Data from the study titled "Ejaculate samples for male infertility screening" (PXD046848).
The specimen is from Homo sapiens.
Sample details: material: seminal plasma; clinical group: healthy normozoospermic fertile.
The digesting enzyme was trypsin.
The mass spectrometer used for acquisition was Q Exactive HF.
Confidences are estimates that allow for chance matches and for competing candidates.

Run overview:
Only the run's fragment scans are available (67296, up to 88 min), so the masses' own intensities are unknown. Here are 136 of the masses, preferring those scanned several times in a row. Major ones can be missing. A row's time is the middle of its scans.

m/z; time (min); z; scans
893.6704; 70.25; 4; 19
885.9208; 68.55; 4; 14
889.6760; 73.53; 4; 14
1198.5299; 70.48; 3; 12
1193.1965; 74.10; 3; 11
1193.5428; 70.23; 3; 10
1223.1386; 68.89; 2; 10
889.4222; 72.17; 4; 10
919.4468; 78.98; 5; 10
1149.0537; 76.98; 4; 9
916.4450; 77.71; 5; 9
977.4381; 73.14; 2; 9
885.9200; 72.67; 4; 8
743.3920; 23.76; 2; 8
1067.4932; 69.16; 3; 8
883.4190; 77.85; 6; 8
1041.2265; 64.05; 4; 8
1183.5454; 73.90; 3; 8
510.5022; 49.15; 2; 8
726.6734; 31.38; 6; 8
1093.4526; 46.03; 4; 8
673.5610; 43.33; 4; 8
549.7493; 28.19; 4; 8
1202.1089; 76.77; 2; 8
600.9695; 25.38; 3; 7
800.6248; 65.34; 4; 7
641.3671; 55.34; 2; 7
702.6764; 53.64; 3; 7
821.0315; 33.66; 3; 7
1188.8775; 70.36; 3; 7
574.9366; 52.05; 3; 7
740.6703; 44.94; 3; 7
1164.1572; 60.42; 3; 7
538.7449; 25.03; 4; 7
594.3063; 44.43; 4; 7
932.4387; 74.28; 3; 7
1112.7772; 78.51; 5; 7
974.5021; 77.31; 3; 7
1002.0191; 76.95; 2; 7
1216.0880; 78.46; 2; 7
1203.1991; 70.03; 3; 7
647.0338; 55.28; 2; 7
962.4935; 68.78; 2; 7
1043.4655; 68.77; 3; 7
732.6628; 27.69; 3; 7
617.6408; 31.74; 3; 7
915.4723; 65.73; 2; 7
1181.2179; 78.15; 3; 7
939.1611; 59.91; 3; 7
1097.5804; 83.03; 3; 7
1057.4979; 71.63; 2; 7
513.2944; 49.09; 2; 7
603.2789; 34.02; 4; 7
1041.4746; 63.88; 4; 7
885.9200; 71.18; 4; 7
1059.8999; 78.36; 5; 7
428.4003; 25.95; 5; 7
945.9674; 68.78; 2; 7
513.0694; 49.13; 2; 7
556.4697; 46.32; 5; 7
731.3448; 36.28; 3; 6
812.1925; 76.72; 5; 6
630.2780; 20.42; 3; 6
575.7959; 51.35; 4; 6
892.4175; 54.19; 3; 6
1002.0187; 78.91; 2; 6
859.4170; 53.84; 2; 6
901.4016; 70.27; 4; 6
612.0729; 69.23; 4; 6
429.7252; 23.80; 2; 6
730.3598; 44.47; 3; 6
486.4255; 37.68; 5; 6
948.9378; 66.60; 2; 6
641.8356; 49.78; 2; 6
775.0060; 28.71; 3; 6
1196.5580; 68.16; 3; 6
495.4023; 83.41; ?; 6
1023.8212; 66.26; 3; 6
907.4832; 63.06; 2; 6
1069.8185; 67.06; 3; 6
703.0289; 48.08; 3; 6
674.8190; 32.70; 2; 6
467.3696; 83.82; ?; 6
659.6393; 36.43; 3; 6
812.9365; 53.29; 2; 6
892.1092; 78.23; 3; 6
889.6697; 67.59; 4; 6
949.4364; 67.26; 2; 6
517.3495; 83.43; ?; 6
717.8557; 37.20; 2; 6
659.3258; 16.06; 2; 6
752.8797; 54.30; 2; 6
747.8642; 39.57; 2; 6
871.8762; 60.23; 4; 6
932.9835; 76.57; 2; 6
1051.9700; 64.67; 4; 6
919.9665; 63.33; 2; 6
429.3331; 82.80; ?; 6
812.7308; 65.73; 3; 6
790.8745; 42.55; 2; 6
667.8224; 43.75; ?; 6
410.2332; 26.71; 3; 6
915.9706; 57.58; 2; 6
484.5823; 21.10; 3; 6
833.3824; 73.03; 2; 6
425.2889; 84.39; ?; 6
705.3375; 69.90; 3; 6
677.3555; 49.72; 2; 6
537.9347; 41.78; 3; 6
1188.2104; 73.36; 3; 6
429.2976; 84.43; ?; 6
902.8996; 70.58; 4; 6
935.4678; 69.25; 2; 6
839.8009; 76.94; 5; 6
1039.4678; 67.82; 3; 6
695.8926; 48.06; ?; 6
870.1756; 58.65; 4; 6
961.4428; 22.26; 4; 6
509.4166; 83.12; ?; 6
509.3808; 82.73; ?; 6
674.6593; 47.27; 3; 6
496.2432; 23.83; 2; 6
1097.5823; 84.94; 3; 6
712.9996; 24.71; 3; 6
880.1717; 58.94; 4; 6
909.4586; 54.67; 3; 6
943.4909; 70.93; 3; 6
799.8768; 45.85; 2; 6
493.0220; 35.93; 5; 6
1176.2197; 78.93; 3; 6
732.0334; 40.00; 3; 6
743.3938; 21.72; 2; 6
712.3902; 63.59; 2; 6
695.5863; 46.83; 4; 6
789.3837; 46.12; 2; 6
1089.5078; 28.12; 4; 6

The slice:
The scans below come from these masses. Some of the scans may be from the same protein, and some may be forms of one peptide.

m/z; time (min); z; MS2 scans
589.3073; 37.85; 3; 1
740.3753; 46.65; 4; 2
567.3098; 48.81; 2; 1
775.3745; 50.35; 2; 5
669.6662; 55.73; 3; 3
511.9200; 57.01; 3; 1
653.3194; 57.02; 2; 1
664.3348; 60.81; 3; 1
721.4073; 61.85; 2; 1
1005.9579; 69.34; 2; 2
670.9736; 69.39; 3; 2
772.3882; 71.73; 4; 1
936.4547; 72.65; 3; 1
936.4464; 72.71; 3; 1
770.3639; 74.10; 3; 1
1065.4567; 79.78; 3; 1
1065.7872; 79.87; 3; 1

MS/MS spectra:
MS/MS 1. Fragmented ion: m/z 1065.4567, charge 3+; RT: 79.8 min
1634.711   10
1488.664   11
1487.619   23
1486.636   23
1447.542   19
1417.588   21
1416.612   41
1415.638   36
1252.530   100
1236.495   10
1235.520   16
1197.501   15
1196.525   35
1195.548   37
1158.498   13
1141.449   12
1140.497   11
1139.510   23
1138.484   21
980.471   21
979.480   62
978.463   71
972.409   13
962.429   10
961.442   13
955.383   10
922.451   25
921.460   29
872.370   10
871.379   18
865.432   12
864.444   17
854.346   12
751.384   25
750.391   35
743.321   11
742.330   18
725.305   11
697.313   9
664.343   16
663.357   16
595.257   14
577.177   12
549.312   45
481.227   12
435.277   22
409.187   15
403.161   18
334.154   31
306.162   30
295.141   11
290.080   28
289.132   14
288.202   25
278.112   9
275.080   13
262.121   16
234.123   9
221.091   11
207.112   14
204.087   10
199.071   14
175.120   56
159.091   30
Best match: WFFNFETGEC[Carbamidomethyl]ELFAYGGC[Carbamidomethyl]GGNSNNFLR with an M+1 precursor - very high
From: Kunitz-type protease inhibitor 3 (SPINT3, P49223)
Peak identities:
1252.530 y_12
978.463 y_9
175.120 y_1
549.312 y_4
1195.548 y_11
1415.638 y_13
750.391 y_6
334.154 b_2
159.091 immonium W
306.162 a_2
921.460 y_8
290.080 int. EC[Carbamidomethyl]
288.202 y_2
1486.636 y_14
435.277 y_3
1138.484 y_10
1447.542 b_11
742.330 b_5
871.379 b_6
403.161 int. C[Carbamidomethyl]EL
864.444 y_7
663.357 y_5
1235.520 y_12-NH3
409.187 int. FFN
595.257 b_4
275.080 int. GGC[Carbamidomethyl]
1158.498 b_9
961.442 y_9-NH3
972.409 b_7
854.346 b_6-NH3
1141.449 b_9-NH3
481.227 b_3
1140.497 b_9-H2O
221.091 int. YG
295.141 int. FF
725.305 b_5-NH3
955.383 b_7-NH3
278.112 int. YGG

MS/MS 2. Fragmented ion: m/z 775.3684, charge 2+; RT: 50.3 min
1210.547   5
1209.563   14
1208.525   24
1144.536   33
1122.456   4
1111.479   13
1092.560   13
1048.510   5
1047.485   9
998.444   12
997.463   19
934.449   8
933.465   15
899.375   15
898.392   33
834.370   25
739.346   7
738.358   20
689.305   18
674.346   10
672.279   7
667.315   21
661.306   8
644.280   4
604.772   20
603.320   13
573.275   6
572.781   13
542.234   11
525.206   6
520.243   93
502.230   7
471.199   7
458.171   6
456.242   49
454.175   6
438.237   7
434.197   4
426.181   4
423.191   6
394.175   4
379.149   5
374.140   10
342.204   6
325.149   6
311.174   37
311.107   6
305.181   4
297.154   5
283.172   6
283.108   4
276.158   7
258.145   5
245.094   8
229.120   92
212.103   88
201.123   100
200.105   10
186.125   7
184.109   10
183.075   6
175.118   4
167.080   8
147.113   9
Best match: DLLPNVC[Carbamidomethyl]AFPM[Oxidation]EK - high
From: Kunitz-type protease inhibitor 3 (SPINT3, P49223)
Peak identities:
201.123 a_2
520.243 y_4
229.120 b_2
212.103 int. PN
311.174 int. PNV
898.392 y_7
1208.525 y_10
667.315 y_5
604.772 y_10++
738.358 y_6
997.463 y_8
689.305 int. PNVC[Carbamidomethyl]AF
572.781 y_10-CH4SO++
1111.479 y_9
184.109 int. PN-CO
374.140 int. PM[Oxidation]E
147.113 y_1
661.306 y_11++
245.094 int. PM[Oxidation]
502.230 y_4-H2O
276.158 y_2
471.199 int. PNVC[Carbamidomethyl]
423.191 y_3
342.204 b_3
258.145 y_2-H2O

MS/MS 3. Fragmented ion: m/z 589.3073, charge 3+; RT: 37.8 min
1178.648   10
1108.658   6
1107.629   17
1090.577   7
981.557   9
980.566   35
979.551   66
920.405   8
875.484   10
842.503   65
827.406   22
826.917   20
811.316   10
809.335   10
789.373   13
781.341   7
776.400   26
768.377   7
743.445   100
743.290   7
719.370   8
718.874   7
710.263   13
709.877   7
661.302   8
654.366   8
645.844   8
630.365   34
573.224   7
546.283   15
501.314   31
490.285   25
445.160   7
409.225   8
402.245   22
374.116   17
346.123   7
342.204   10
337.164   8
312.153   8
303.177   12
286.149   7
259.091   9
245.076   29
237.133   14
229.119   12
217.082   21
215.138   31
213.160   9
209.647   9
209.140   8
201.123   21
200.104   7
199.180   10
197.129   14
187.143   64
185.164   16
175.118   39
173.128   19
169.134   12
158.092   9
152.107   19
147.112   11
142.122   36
Best match: LTDEEAQHVLEVVQR - very high
From: Melanophilin (MLPH, Q9BV36)
Peak identities:
743.445 y_6
979.551 y_8
842.503 y_7
187.143 a_2
175.118 y_1
630.365 y_5
215.138 b_2
501.314 y_4
245.076 int. DE
776.400 y_13++
490.285 y_8++
402.245 y_3
217.082 int. TD
201.123 int. EV-CO
826.917 y_14++
374.116 int. DEE
1107.629 y_9
185.164 int. VL-CO
237.133 int. HV
197.129 b_2-H2O
303.177 y_2
229.119 int. EV
342.204 int. VLE
1178.648 y_10
213.160 int. VL
259.091 int. EE
158.092 y_1-NH3
645.844 y_11-NH3++
719.370 y_12++ isotope
209.140 int. HV-CO
312.153 b_3-H2O
654.366 y_11++
709.877 y_12-H2O++
718.874 y_12++
286.149 y_2-NH3
346.123 int. TDE
200.104 int. AQ

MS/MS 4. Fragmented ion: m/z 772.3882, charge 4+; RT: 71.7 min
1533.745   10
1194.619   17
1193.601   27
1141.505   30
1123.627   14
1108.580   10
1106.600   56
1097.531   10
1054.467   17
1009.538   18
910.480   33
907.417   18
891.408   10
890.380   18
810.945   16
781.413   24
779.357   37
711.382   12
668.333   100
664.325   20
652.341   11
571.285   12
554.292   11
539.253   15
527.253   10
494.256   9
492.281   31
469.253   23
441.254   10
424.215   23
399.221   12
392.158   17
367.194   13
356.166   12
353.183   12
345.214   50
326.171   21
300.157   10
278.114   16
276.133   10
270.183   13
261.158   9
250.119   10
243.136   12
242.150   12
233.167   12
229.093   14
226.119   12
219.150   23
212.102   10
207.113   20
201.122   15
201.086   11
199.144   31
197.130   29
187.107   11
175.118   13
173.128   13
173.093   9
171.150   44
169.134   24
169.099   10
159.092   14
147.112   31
Best match: VVAELQAGTC[Carbamidomethyl]FINNYNVSPVELPFGGYK - high
From: 4-trimethylaminobutyraldehyde dehydrogenase (ALDH9A1, P49189)
Peak identities:
668.333 y_6
1106.600 y_10
171.150 a_2
910.480 y_8
199.144 b_2
147.112 y_1
1193.601 y_11
781.413 y_7
424.215 y_4
326.171 int. PVE
1009.538 y_9
278.114 int. GGY
270.183 b_3
367.194 y_3
399.221 b_4
571.285 y_5

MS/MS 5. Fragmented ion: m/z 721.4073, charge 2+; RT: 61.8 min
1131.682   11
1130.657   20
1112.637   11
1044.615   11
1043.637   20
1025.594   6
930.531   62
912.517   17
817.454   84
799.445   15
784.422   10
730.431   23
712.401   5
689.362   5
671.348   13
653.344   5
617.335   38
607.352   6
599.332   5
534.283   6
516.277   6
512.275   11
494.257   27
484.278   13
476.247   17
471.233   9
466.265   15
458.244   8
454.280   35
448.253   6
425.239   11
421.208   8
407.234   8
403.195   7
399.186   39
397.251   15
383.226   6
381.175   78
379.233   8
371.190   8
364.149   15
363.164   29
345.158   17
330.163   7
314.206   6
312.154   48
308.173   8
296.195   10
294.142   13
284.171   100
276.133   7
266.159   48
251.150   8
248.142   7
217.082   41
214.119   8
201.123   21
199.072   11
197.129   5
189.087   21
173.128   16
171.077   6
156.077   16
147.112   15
Best match: no peptide assigned

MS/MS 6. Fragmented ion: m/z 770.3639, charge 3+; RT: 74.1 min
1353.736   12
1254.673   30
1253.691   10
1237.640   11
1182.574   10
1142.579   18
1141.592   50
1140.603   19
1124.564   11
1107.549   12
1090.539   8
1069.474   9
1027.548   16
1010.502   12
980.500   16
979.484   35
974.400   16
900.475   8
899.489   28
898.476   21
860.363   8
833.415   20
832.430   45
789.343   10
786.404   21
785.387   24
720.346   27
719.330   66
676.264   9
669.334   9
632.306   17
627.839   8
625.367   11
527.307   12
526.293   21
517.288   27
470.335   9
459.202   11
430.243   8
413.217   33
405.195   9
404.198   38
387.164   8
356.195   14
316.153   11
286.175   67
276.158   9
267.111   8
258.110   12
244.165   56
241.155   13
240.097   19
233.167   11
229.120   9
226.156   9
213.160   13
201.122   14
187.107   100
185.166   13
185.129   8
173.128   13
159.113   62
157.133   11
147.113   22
Best match: ALNC[Carbamidomethyl]C[Carbamidomethyl]GLAGGVEQFISDIC[Carbamidomethyl]PK - very high
From: CD9 antigen (CD9, P21926)
Peak identities:
719.330 y_6
244.165 y_2
832.430 y_7
404.198 y_3
979.484 y_8
517.288 y_4
147.113 y_1
632.306 y_5
974.400 b_10
1107.549 y_9
316.153 int. ISD
157.133 a_2
459.202 b_4
789.343 b_7
676.264 b_6
226.156 y_2-H2O
185.129 b_2
860.363 b_8
387.164 y_3-NH3
1090.539 y_9-NH3

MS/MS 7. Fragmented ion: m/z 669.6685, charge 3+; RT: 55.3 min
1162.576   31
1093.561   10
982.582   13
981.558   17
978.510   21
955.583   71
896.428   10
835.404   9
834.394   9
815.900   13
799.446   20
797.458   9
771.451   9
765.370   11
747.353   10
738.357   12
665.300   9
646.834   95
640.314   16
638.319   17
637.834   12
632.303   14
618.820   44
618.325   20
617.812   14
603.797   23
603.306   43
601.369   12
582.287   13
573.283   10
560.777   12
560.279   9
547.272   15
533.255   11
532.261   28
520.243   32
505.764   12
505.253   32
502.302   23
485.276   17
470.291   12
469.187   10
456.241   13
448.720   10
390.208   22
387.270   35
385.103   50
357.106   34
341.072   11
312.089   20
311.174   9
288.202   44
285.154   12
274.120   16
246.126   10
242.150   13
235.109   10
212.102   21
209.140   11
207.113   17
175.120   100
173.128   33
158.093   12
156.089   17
Compared with scan 2, the neutral mass is about 457.26 Da heavier. Recurring here: that scan's y_4 and y_6. Shifted by that mass: scan 2's b_3 to 799.446 (b_7 here).
Best match: DTIKDLLPNVC[Carbamidomethyl]AFPM[Oxidation]EK - high
From: Kunitz-type protease inhibitor 3 (SPINT3, P49223)
Peak identities:
520.243 y_4
212.102 y_3++
799.446 b_7
738.357 y_6
573.283 b_5

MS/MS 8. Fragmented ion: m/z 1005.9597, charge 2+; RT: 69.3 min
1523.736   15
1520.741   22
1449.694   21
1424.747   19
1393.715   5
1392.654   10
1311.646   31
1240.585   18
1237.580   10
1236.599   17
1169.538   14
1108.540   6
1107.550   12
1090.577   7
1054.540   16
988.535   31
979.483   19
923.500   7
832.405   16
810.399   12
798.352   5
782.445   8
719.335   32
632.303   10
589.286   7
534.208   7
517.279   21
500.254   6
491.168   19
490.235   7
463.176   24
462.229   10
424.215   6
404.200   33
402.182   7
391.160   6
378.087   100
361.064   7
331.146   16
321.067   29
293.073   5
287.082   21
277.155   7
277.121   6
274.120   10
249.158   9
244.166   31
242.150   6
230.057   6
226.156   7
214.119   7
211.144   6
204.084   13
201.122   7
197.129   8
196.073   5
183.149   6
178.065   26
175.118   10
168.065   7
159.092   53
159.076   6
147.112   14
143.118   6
Compared with scan 6, the neutral mass is about 298.17 Da lighter. Shared peaks include that scan's y_1, y_2, y_3, y_4, y_5, y_6, y_8 and y_9. Shifted by that mass: that scan's b_7 to 491.168 (b_4 here).
Best match: C[Carbamidomethyl]C[Carbamidomethyl]GLAGGVEQFISDIC[Carbamidomethyl]PK - very high
From: CD9 antigen (CD9, P21926)
Peak identities:
378.087 b_3
404.200 y_3
719.335 y_6
244.166 y_2
321.067 b_2
463.176 a_4
1520.741 y_14
1449.694 y_13
517.279 y_4
491.168 b_4
979.483 y_8
1236.599 y_10
147.112 y_1
1107.550 y_9
632.303 y_5
274.120 int. IC[Carbamidomethyl]
214.119 int. GGV
201.122 int. IS
226.156 y_2-H2O
500.254 y_4-NH3
242.150 int. GLA
293.073 a_2

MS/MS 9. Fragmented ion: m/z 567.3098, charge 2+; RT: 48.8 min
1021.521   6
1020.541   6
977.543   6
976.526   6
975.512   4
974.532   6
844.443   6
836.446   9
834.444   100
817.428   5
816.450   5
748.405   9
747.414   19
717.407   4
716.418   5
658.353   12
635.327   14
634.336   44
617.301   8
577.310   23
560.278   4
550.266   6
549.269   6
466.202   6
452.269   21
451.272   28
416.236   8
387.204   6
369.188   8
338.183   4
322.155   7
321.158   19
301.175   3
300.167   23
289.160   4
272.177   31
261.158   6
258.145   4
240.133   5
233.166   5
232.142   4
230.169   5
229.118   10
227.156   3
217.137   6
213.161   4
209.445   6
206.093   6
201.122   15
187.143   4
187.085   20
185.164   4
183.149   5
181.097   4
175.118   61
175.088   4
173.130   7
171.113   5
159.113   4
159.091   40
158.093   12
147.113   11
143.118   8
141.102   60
Best match: LWSLGPGTFR - very high
From: Reticulon-4 receptor-like 1 (RTN4RL1, Q86UN2)
Peak identities:
834.444 y_8
175.118 y_1
634.336 y_6
159.091 immonium W
272.177 a_2
577.310 y_5
300.167 b_2
747.414 y_7
201.122 int. SL
158.093 y_1-NH3
369.188 b_3-H2O
617.301 y_6-NH3
143.118 int. LG-CO
173.130 int. SL-CO
1020.541 y_9
387.204 b_3
817.428 y_8-NH3
240.133 int. SLG-H2O
171.113 int. LG
816.450 y_8-H2O
289.160 y_5++
560.278 y_5-NH3
258.145 int. SLG

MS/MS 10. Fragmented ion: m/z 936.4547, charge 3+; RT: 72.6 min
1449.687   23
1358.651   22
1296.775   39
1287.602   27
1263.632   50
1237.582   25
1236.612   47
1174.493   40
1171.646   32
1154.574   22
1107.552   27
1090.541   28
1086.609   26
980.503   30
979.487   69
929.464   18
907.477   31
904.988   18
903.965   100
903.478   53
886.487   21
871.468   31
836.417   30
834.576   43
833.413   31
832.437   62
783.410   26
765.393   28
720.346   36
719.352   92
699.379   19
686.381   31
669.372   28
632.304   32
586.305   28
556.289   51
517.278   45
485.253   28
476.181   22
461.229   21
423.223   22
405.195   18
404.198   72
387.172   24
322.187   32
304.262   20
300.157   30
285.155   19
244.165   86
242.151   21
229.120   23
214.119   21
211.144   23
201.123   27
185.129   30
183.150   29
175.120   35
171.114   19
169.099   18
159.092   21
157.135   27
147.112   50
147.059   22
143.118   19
Compared with scan 6, this peptide measures about 498.27 Da heavier. Recurring here: scan 6's y_1, y_2, y_3, y_4, y_5, y_7, y_8 and y_9. Moved by the same mass: that scan's b_7 to 1287.602 (b_11 here), b_8 to 1358.651 (b_12 here).
Best match: AIHYALNC[Propionamide]C[Carbamidomethyl]GLAGGVEQFISDIC[Carbamidomethyl]PK - moderate
From: CD9 antigen (CD9, P21926), if the peptide is right
Peak identities:
719.352 y_6
244.165 y_2
404.198 y_3
979.487 y_8
832.437 y_7
556.289 b_5
147.112 y_1
1236.612 y_10
517.278 y_4
1174.493 b_10
322.187 b_3
632.304 y_5
185.129 b_2
485.253 b_4
669.372 b_6
1090.541 y_9-NH3
765.393 b_7-H2O
201.123 int. IS
1287.602 b_11
157.135 a_2
1107.552 y_9
783.410 b_7
387.172 y_3-NH3
229.120 int. VE
1449.687 y_13
1358.651 b_12
476.181 int. SDIC[Carbamidomethyl]
214.119 int. GGV
242.151 int. GLA
143.118 int. GL-CO
171.114 int. GL
285.155 int. AGGV

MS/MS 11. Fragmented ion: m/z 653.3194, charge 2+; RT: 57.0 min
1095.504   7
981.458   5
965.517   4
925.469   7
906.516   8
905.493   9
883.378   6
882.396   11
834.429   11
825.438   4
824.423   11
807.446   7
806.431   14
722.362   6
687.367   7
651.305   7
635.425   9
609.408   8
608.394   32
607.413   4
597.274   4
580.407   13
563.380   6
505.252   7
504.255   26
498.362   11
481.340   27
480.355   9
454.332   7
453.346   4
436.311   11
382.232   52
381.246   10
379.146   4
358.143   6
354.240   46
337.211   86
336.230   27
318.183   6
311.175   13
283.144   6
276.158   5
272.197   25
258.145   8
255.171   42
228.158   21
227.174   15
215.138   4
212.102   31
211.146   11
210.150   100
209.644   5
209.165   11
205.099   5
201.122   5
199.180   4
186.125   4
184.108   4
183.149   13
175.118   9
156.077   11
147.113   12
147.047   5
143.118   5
Best match: LPNVC[Carbamidomethyl]AFPMEK - high
From: Kunitz-type protease inhibitor 3 (SPINT3, P49223)
Peak identities:
504.255 y_4
183.149 a_2
147.113 y_1
882.396 y_7
211.146 b_2
258.145 y_2-H2O
1095.504 y_9
722.362 y_6
981.458 y_8
276.158 y_2

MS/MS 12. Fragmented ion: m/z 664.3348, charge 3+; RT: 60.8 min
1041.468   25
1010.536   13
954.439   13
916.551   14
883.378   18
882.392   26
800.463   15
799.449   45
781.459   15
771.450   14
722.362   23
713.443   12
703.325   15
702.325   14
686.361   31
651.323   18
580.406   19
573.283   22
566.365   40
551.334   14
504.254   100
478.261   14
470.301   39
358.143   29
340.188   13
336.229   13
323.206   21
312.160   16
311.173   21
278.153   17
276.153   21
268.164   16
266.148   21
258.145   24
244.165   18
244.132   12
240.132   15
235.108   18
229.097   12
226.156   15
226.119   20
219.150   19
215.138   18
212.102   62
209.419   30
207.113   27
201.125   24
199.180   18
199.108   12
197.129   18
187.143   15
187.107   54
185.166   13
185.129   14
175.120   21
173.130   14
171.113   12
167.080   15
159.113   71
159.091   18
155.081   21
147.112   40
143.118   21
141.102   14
Relative to scan 7, the neutral mass is about 16.00 Da lighter. Recurring here: scan 7's b_5 and b_7. Moved by the same mass: that scan's y_4 to 504.254, y_6 to 722.362.
Best match: DTIKDLLPNVC[Carbamidomethyl]AFPMEK - very high
From: Kunitz-type protease inhibitor 3 (SPINT3, P49223)
Peak identities:
504.254 y_4
799.449 b_7
147.112 y_1
686.361 b_6
358.143 int. PME
882.392 y_7
258.145 y_2-H2O
722.362 y_6
573.283 b_5
276.153 y_2
651.323 y_5
312.160 b_3-H2O
781.459 b_7-H2O
1010.536 b_9

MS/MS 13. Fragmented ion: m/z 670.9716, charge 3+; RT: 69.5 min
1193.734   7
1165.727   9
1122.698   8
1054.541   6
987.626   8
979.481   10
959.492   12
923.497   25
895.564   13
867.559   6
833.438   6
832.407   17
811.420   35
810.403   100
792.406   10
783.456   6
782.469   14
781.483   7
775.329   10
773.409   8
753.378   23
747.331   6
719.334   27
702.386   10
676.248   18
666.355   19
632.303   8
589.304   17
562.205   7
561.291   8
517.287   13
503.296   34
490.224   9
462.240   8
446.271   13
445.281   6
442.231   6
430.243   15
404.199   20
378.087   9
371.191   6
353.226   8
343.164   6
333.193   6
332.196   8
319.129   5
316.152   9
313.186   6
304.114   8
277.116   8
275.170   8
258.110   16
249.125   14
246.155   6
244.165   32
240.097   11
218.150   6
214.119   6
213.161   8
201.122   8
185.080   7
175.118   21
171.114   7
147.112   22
Same neutral mass as scan 8, in a different charge state and at about the same time. Recurring here: that scan's b_3, y_1, y_2, y_3, y_4, y_5, y_6 and y_8.
Best match: C[Carbamidomethyl]C[Carbamidomethyl]GLAGGVEQFISDIC[Carbamidomethyl]PK - very high
From: CD9 antigen (CD9, P21926)
Peak identities:
244.165 y_2
719.334 y_6
147.112 y_1
404.199 y_3
676.248 b_7
832.407 y_7
517.287 y_4
775.329 b_8
979.481 y_8
378.087 b_3
632.303 y_5
562.205 b_5
214.119 int. GGV

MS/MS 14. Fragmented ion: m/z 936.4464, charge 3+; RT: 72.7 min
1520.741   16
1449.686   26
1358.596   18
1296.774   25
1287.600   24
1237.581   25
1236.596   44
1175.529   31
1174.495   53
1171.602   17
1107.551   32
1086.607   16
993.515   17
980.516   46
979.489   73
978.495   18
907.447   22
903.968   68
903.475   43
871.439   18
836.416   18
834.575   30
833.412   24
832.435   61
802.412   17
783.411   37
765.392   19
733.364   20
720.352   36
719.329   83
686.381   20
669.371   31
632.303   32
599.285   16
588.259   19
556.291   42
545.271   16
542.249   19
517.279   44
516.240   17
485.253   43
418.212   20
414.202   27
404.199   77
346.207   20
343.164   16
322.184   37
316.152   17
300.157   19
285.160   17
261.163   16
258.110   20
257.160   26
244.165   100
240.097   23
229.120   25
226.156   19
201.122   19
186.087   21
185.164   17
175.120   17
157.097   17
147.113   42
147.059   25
Compared with scan 6, this peptide measures about 498.25 Da heavier. The peaks in common include scan 6's y_2, y_3, y_4, y_5, y_6, y_7, y_8 and y_9. Shifted by that mass: scan 6's b_6 to 1174.495 (b_10 here), b_7 to 1287.600 (b_11 here).
Best match: AIHYALNC[Propionamide]C[Carbamidomethyl]GLAGGVEQFISDIC[Carbamidomethyl]PK - moderate
From: CD9 antigen (CD9, P21926), if the peptide is right
Peak identities:
244.165 y_2
719.329 y_6
404.199 y_3
979.489 y_8
832.435 y_7
1174.495 b_10
1236.596 y_10
517.279 y_4
485.253 b_4
147.113 y_1
556.291 b_5
322.184 b_3
783.411 b_7
1107.551 y_9
632.303 y_5
669.371 b_6
1449.686 y_13
229.120 int. VE
1287.600 b_11
240.097 int. EQ-H2O
186.087 int. AGG
258.110 int. EQ
765.392 b_7-H2O
201.122 int. IS
226.156 y_2-H2O
157.097 int. GV
316.152 int. ISD
1520.741 y_14
545.271 y_9-H2O++

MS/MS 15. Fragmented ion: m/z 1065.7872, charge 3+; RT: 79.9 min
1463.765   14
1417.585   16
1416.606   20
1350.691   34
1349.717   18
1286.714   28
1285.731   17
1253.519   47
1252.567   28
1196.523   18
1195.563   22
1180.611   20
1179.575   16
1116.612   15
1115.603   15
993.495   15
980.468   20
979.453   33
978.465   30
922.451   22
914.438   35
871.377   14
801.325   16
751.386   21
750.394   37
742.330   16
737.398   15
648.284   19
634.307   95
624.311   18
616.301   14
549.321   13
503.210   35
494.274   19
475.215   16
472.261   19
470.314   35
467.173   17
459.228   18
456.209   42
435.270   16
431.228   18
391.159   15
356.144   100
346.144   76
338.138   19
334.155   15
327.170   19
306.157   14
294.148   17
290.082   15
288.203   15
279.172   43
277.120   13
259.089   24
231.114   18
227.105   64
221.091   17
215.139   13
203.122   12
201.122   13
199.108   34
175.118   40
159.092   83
Best match: WFFNFETGEC[Carbamidomethyl]ELFAYGGC[Carbamidomethyl]GGN[Deamidated]SNNFLR with an M+1 precursor - moderate; alternatively WFFNFETGEC[Carbamidomethyl]ELFAYGGC[Carbamidomethyl]GGNSN[Deamidated]NFLR with an M+1 precursor - very low
From: Kunitz-type protease inhibitor 3 (SPINT3, P49223)
Peak identities, taking the likeliest candidate:
159.092 immonium W
1253.519 y_12
175.118 y_1
750.394 y_6
979.453 y_9
922.451 y_8
1416.606 y_13
1196.523 y_11
742.330 b_5
435.270 y_3
288.203 y_2
334.155 b_2
391.159 int. NFE
306.157 a_2
871.377 b_6
549.321 y_4

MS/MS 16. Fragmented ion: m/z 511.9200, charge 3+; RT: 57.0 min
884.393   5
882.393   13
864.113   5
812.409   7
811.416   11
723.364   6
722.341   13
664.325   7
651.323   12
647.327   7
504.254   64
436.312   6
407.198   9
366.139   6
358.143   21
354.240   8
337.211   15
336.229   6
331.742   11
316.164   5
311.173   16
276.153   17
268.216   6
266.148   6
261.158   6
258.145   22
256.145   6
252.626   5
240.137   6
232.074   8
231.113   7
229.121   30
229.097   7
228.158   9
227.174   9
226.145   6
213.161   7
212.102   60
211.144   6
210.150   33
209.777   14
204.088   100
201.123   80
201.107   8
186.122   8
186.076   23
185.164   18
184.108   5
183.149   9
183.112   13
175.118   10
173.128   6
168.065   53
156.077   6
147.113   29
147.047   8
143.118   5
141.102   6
Relative to scan 2, the neutral mass is about 15.98 Da lighter. Recurring here: that scan's b_2, y_1 and y_2. Shifted by that mass: that scan's y_3 to 407.198, y_4 to 504.254, y_5 to 651.323, y_7 to 882.393.
Best match: DLLPNVC[Carbamidomethyl]AFPMEK - very high
From: Kunitz-type protease inhibitor 3 (SPINT3, P49223)
Peak identities:
201.123 a_2
504.254 y_4
229.121 b_2
147.113 y_1
258.145 y_2-H2O
358.143 int. PME
276.153 y_2
311.173 int. PNV
882.393 y_7
722.341 y_6
651.323 y_5
407.198 y_3
812.409 b_7
252.626 y_4++

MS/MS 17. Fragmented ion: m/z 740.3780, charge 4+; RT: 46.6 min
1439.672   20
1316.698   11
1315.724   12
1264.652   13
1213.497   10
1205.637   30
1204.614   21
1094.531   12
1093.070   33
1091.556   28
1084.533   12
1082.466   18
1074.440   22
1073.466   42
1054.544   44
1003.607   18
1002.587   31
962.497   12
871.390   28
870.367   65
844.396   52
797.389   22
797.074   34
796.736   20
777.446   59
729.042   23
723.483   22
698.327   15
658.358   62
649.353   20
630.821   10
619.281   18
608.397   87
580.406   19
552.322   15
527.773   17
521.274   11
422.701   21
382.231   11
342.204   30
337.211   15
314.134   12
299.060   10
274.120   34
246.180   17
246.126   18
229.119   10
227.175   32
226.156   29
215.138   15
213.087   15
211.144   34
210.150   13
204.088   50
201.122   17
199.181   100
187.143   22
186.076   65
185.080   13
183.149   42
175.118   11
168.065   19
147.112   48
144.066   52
Best match: not identified

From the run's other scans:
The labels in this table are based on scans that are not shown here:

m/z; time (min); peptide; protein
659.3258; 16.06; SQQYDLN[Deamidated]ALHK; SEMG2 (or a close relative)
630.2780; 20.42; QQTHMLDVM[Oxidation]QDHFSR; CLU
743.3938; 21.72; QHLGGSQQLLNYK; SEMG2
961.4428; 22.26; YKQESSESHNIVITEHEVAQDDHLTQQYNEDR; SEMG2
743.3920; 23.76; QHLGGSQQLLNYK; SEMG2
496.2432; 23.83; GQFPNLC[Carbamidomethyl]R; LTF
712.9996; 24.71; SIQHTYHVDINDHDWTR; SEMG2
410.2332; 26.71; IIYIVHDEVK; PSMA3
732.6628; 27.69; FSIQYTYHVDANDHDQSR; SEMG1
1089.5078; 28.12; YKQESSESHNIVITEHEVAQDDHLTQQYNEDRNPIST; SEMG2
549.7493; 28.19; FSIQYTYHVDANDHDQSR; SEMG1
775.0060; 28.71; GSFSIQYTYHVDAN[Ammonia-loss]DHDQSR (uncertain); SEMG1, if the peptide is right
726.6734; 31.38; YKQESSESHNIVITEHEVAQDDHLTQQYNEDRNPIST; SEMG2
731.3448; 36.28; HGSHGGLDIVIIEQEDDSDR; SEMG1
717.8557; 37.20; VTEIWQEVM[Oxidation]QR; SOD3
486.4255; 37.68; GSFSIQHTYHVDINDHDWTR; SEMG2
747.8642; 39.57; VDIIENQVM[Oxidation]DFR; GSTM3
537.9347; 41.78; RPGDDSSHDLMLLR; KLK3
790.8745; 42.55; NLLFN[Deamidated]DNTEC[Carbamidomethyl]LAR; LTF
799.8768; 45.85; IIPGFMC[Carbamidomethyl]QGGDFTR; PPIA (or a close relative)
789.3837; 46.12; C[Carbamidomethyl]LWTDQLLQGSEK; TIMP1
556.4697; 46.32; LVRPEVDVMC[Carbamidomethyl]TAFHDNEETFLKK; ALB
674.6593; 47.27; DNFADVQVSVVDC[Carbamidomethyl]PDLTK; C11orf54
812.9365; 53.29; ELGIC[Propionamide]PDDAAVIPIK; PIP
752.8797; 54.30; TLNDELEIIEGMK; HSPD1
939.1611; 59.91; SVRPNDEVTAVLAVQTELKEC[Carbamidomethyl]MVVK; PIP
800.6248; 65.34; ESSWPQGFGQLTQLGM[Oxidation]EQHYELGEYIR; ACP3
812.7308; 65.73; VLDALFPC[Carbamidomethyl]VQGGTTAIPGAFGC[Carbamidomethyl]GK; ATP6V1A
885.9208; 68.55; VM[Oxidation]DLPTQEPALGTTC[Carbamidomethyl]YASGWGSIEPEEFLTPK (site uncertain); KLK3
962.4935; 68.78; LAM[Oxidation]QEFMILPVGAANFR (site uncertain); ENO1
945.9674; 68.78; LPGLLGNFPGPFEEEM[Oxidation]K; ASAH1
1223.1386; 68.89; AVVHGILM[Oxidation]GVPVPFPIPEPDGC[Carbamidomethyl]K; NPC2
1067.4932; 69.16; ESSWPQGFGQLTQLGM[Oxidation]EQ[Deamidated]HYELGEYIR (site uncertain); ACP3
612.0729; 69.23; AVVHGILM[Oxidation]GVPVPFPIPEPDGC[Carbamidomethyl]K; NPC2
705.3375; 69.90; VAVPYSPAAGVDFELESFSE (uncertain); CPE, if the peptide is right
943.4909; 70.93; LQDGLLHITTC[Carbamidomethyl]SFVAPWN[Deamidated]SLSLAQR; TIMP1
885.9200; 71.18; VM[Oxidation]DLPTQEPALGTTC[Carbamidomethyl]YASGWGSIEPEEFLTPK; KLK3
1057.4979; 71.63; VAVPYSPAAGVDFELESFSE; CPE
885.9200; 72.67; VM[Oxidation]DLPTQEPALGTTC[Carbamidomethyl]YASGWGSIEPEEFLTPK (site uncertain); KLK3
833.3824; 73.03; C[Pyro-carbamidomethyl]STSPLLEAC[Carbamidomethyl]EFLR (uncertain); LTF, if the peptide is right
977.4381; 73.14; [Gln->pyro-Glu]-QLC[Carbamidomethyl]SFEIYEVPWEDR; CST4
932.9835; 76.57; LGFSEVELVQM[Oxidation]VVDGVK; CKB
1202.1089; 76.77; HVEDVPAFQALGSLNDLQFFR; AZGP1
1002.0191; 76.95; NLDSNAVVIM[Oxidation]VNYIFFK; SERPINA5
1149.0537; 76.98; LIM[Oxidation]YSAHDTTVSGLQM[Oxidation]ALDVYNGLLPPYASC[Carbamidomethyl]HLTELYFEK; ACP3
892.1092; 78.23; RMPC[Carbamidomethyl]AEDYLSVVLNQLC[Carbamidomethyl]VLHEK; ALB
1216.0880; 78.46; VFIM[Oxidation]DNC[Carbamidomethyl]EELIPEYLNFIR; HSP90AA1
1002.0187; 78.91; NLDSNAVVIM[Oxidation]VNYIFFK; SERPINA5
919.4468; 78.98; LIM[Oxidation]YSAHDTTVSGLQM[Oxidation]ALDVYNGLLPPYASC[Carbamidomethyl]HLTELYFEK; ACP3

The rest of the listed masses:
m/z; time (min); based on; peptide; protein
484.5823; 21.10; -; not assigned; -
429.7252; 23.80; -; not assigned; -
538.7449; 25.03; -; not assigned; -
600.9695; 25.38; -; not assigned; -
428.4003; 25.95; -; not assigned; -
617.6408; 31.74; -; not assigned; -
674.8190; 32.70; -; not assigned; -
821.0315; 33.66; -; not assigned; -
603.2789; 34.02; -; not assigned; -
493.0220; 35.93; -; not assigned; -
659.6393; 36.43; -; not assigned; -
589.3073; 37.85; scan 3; LTDEEAQHVLEVVQR; MLPH
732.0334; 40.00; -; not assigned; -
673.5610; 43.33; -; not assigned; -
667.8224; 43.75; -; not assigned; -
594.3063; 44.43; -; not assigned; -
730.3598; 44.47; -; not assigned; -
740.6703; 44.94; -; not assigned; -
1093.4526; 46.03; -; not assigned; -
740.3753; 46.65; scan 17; not assigned; -
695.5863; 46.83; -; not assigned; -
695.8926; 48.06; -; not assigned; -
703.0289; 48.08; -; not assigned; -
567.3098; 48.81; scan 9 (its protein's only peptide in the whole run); LWSLGPGTFR; RTN4RL1 (rests on one peptide)
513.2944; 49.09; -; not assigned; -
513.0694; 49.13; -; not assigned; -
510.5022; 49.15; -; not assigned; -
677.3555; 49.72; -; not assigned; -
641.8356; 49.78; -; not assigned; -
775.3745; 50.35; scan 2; DLLPNVC[Carbamidomethyl]AFPM[Oxidation]EK; SPINT3
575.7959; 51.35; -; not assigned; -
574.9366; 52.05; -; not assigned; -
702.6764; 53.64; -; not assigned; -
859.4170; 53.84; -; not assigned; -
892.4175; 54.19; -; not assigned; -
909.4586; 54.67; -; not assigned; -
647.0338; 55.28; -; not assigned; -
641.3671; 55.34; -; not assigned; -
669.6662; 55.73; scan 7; DTIKDLLPNVC[Carbamidomethyl]AFPM[Oxidation]EK; SPINT3
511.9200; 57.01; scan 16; DLLPNVC[Carbamidomethyl]AFPMEK; SPINT3
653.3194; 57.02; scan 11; LPNVC[Carbamidomethyl]AFPMEK; SPINT3
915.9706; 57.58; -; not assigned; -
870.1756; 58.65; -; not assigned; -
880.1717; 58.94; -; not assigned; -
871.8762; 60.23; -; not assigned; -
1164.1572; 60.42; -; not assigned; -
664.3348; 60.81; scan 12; DTIKDLLPNVC[Carbamidomethyl]AFPMEK; SPINT3
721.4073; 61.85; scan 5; not assigned; -
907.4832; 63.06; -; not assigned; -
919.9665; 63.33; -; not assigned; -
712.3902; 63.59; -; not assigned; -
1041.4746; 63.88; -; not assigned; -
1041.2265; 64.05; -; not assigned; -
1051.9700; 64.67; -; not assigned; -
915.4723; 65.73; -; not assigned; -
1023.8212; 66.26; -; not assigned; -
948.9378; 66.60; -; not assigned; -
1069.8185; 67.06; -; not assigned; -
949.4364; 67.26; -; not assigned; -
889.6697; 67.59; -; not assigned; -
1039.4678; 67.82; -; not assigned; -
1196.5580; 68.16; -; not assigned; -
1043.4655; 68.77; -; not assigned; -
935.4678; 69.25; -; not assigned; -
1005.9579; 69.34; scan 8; C[Carbamidomethyl]C[Carbamidomethyl]GLAGGVEQFISDIC[Carbamidomethyl]PK; CD9
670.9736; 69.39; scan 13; C[Carbamidomethyl]C[Carbamidomethyl]GLAGGVEQFISDIC[Carbamidomethyl]PK; CD9
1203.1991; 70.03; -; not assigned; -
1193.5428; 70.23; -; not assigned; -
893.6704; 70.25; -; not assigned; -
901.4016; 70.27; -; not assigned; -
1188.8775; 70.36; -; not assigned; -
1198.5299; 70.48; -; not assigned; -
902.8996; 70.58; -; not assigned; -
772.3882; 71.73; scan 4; VVAELQAGTC[Carbamidomethyl]FINNYNVSPVELPFGGYK; ALDH9A1
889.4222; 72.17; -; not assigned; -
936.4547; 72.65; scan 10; AIHYALNC[Propionamide]C[Carbamidomethyl]GLAGGVEQFISDIC[Carbamidomethyl]PK (uncertain); CD9, if the peptide is right
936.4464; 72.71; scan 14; AIHYALNC[Propionamide]C[Carbamidomethyl]GLAGGVEQFISDIC[Carbamidomethyl]PK (uncertain); CD9, if the peptide is right
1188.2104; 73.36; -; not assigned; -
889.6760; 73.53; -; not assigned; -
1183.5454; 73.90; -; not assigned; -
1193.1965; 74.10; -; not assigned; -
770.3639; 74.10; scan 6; ALNC[Carbamidomethyl]C[Carbamidomethyl]GLAGGVEQFISDIC[Carbamidomethyl]PK; CD9
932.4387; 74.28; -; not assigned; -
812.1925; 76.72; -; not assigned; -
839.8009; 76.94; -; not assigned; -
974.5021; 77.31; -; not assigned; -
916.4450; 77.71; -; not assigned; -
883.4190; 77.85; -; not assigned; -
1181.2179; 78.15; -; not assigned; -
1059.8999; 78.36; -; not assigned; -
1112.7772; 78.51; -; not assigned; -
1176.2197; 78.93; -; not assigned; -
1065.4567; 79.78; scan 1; WFFNFETGEC[Carbamidomethyl]ELFAYGGC[Carbamidomethyl]GGNSNNFLR with an M+1 precursor; SPINT3
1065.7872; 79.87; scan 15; WFFNFETGEC[Carbamidomethyl]ELFAYGGC[Carbamidomethyl]GGN[Deamidated]SNNFLR with an M+1 precursor (uncertain); SPINT3
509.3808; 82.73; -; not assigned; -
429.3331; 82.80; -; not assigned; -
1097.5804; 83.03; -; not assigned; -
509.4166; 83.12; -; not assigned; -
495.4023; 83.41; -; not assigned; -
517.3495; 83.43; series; likely an ethoxylated polymer, in a series 44.026 Da apart in neutral mass; -
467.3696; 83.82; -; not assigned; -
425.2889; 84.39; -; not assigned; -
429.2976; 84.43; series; likely an ethoxylated polymer, in a series 44.026 Da apart in neutral mass; -
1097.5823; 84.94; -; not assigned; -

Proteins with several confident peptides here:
- Scans 1, 2, 7, 11, 12, 15 and 16: 4 peptides of Kunitz-type protease inhibitor 3 (SPINT3, P49223). These scans cover residues 26-42 and 52-78 of its 89 residues.
- Scans 6, 8 and 13: 2 peptides of CD9 antigen (CD9, P21926). These scans cover residues 149-169 of its 228 residues. Scans 10 and 14 may belong here too.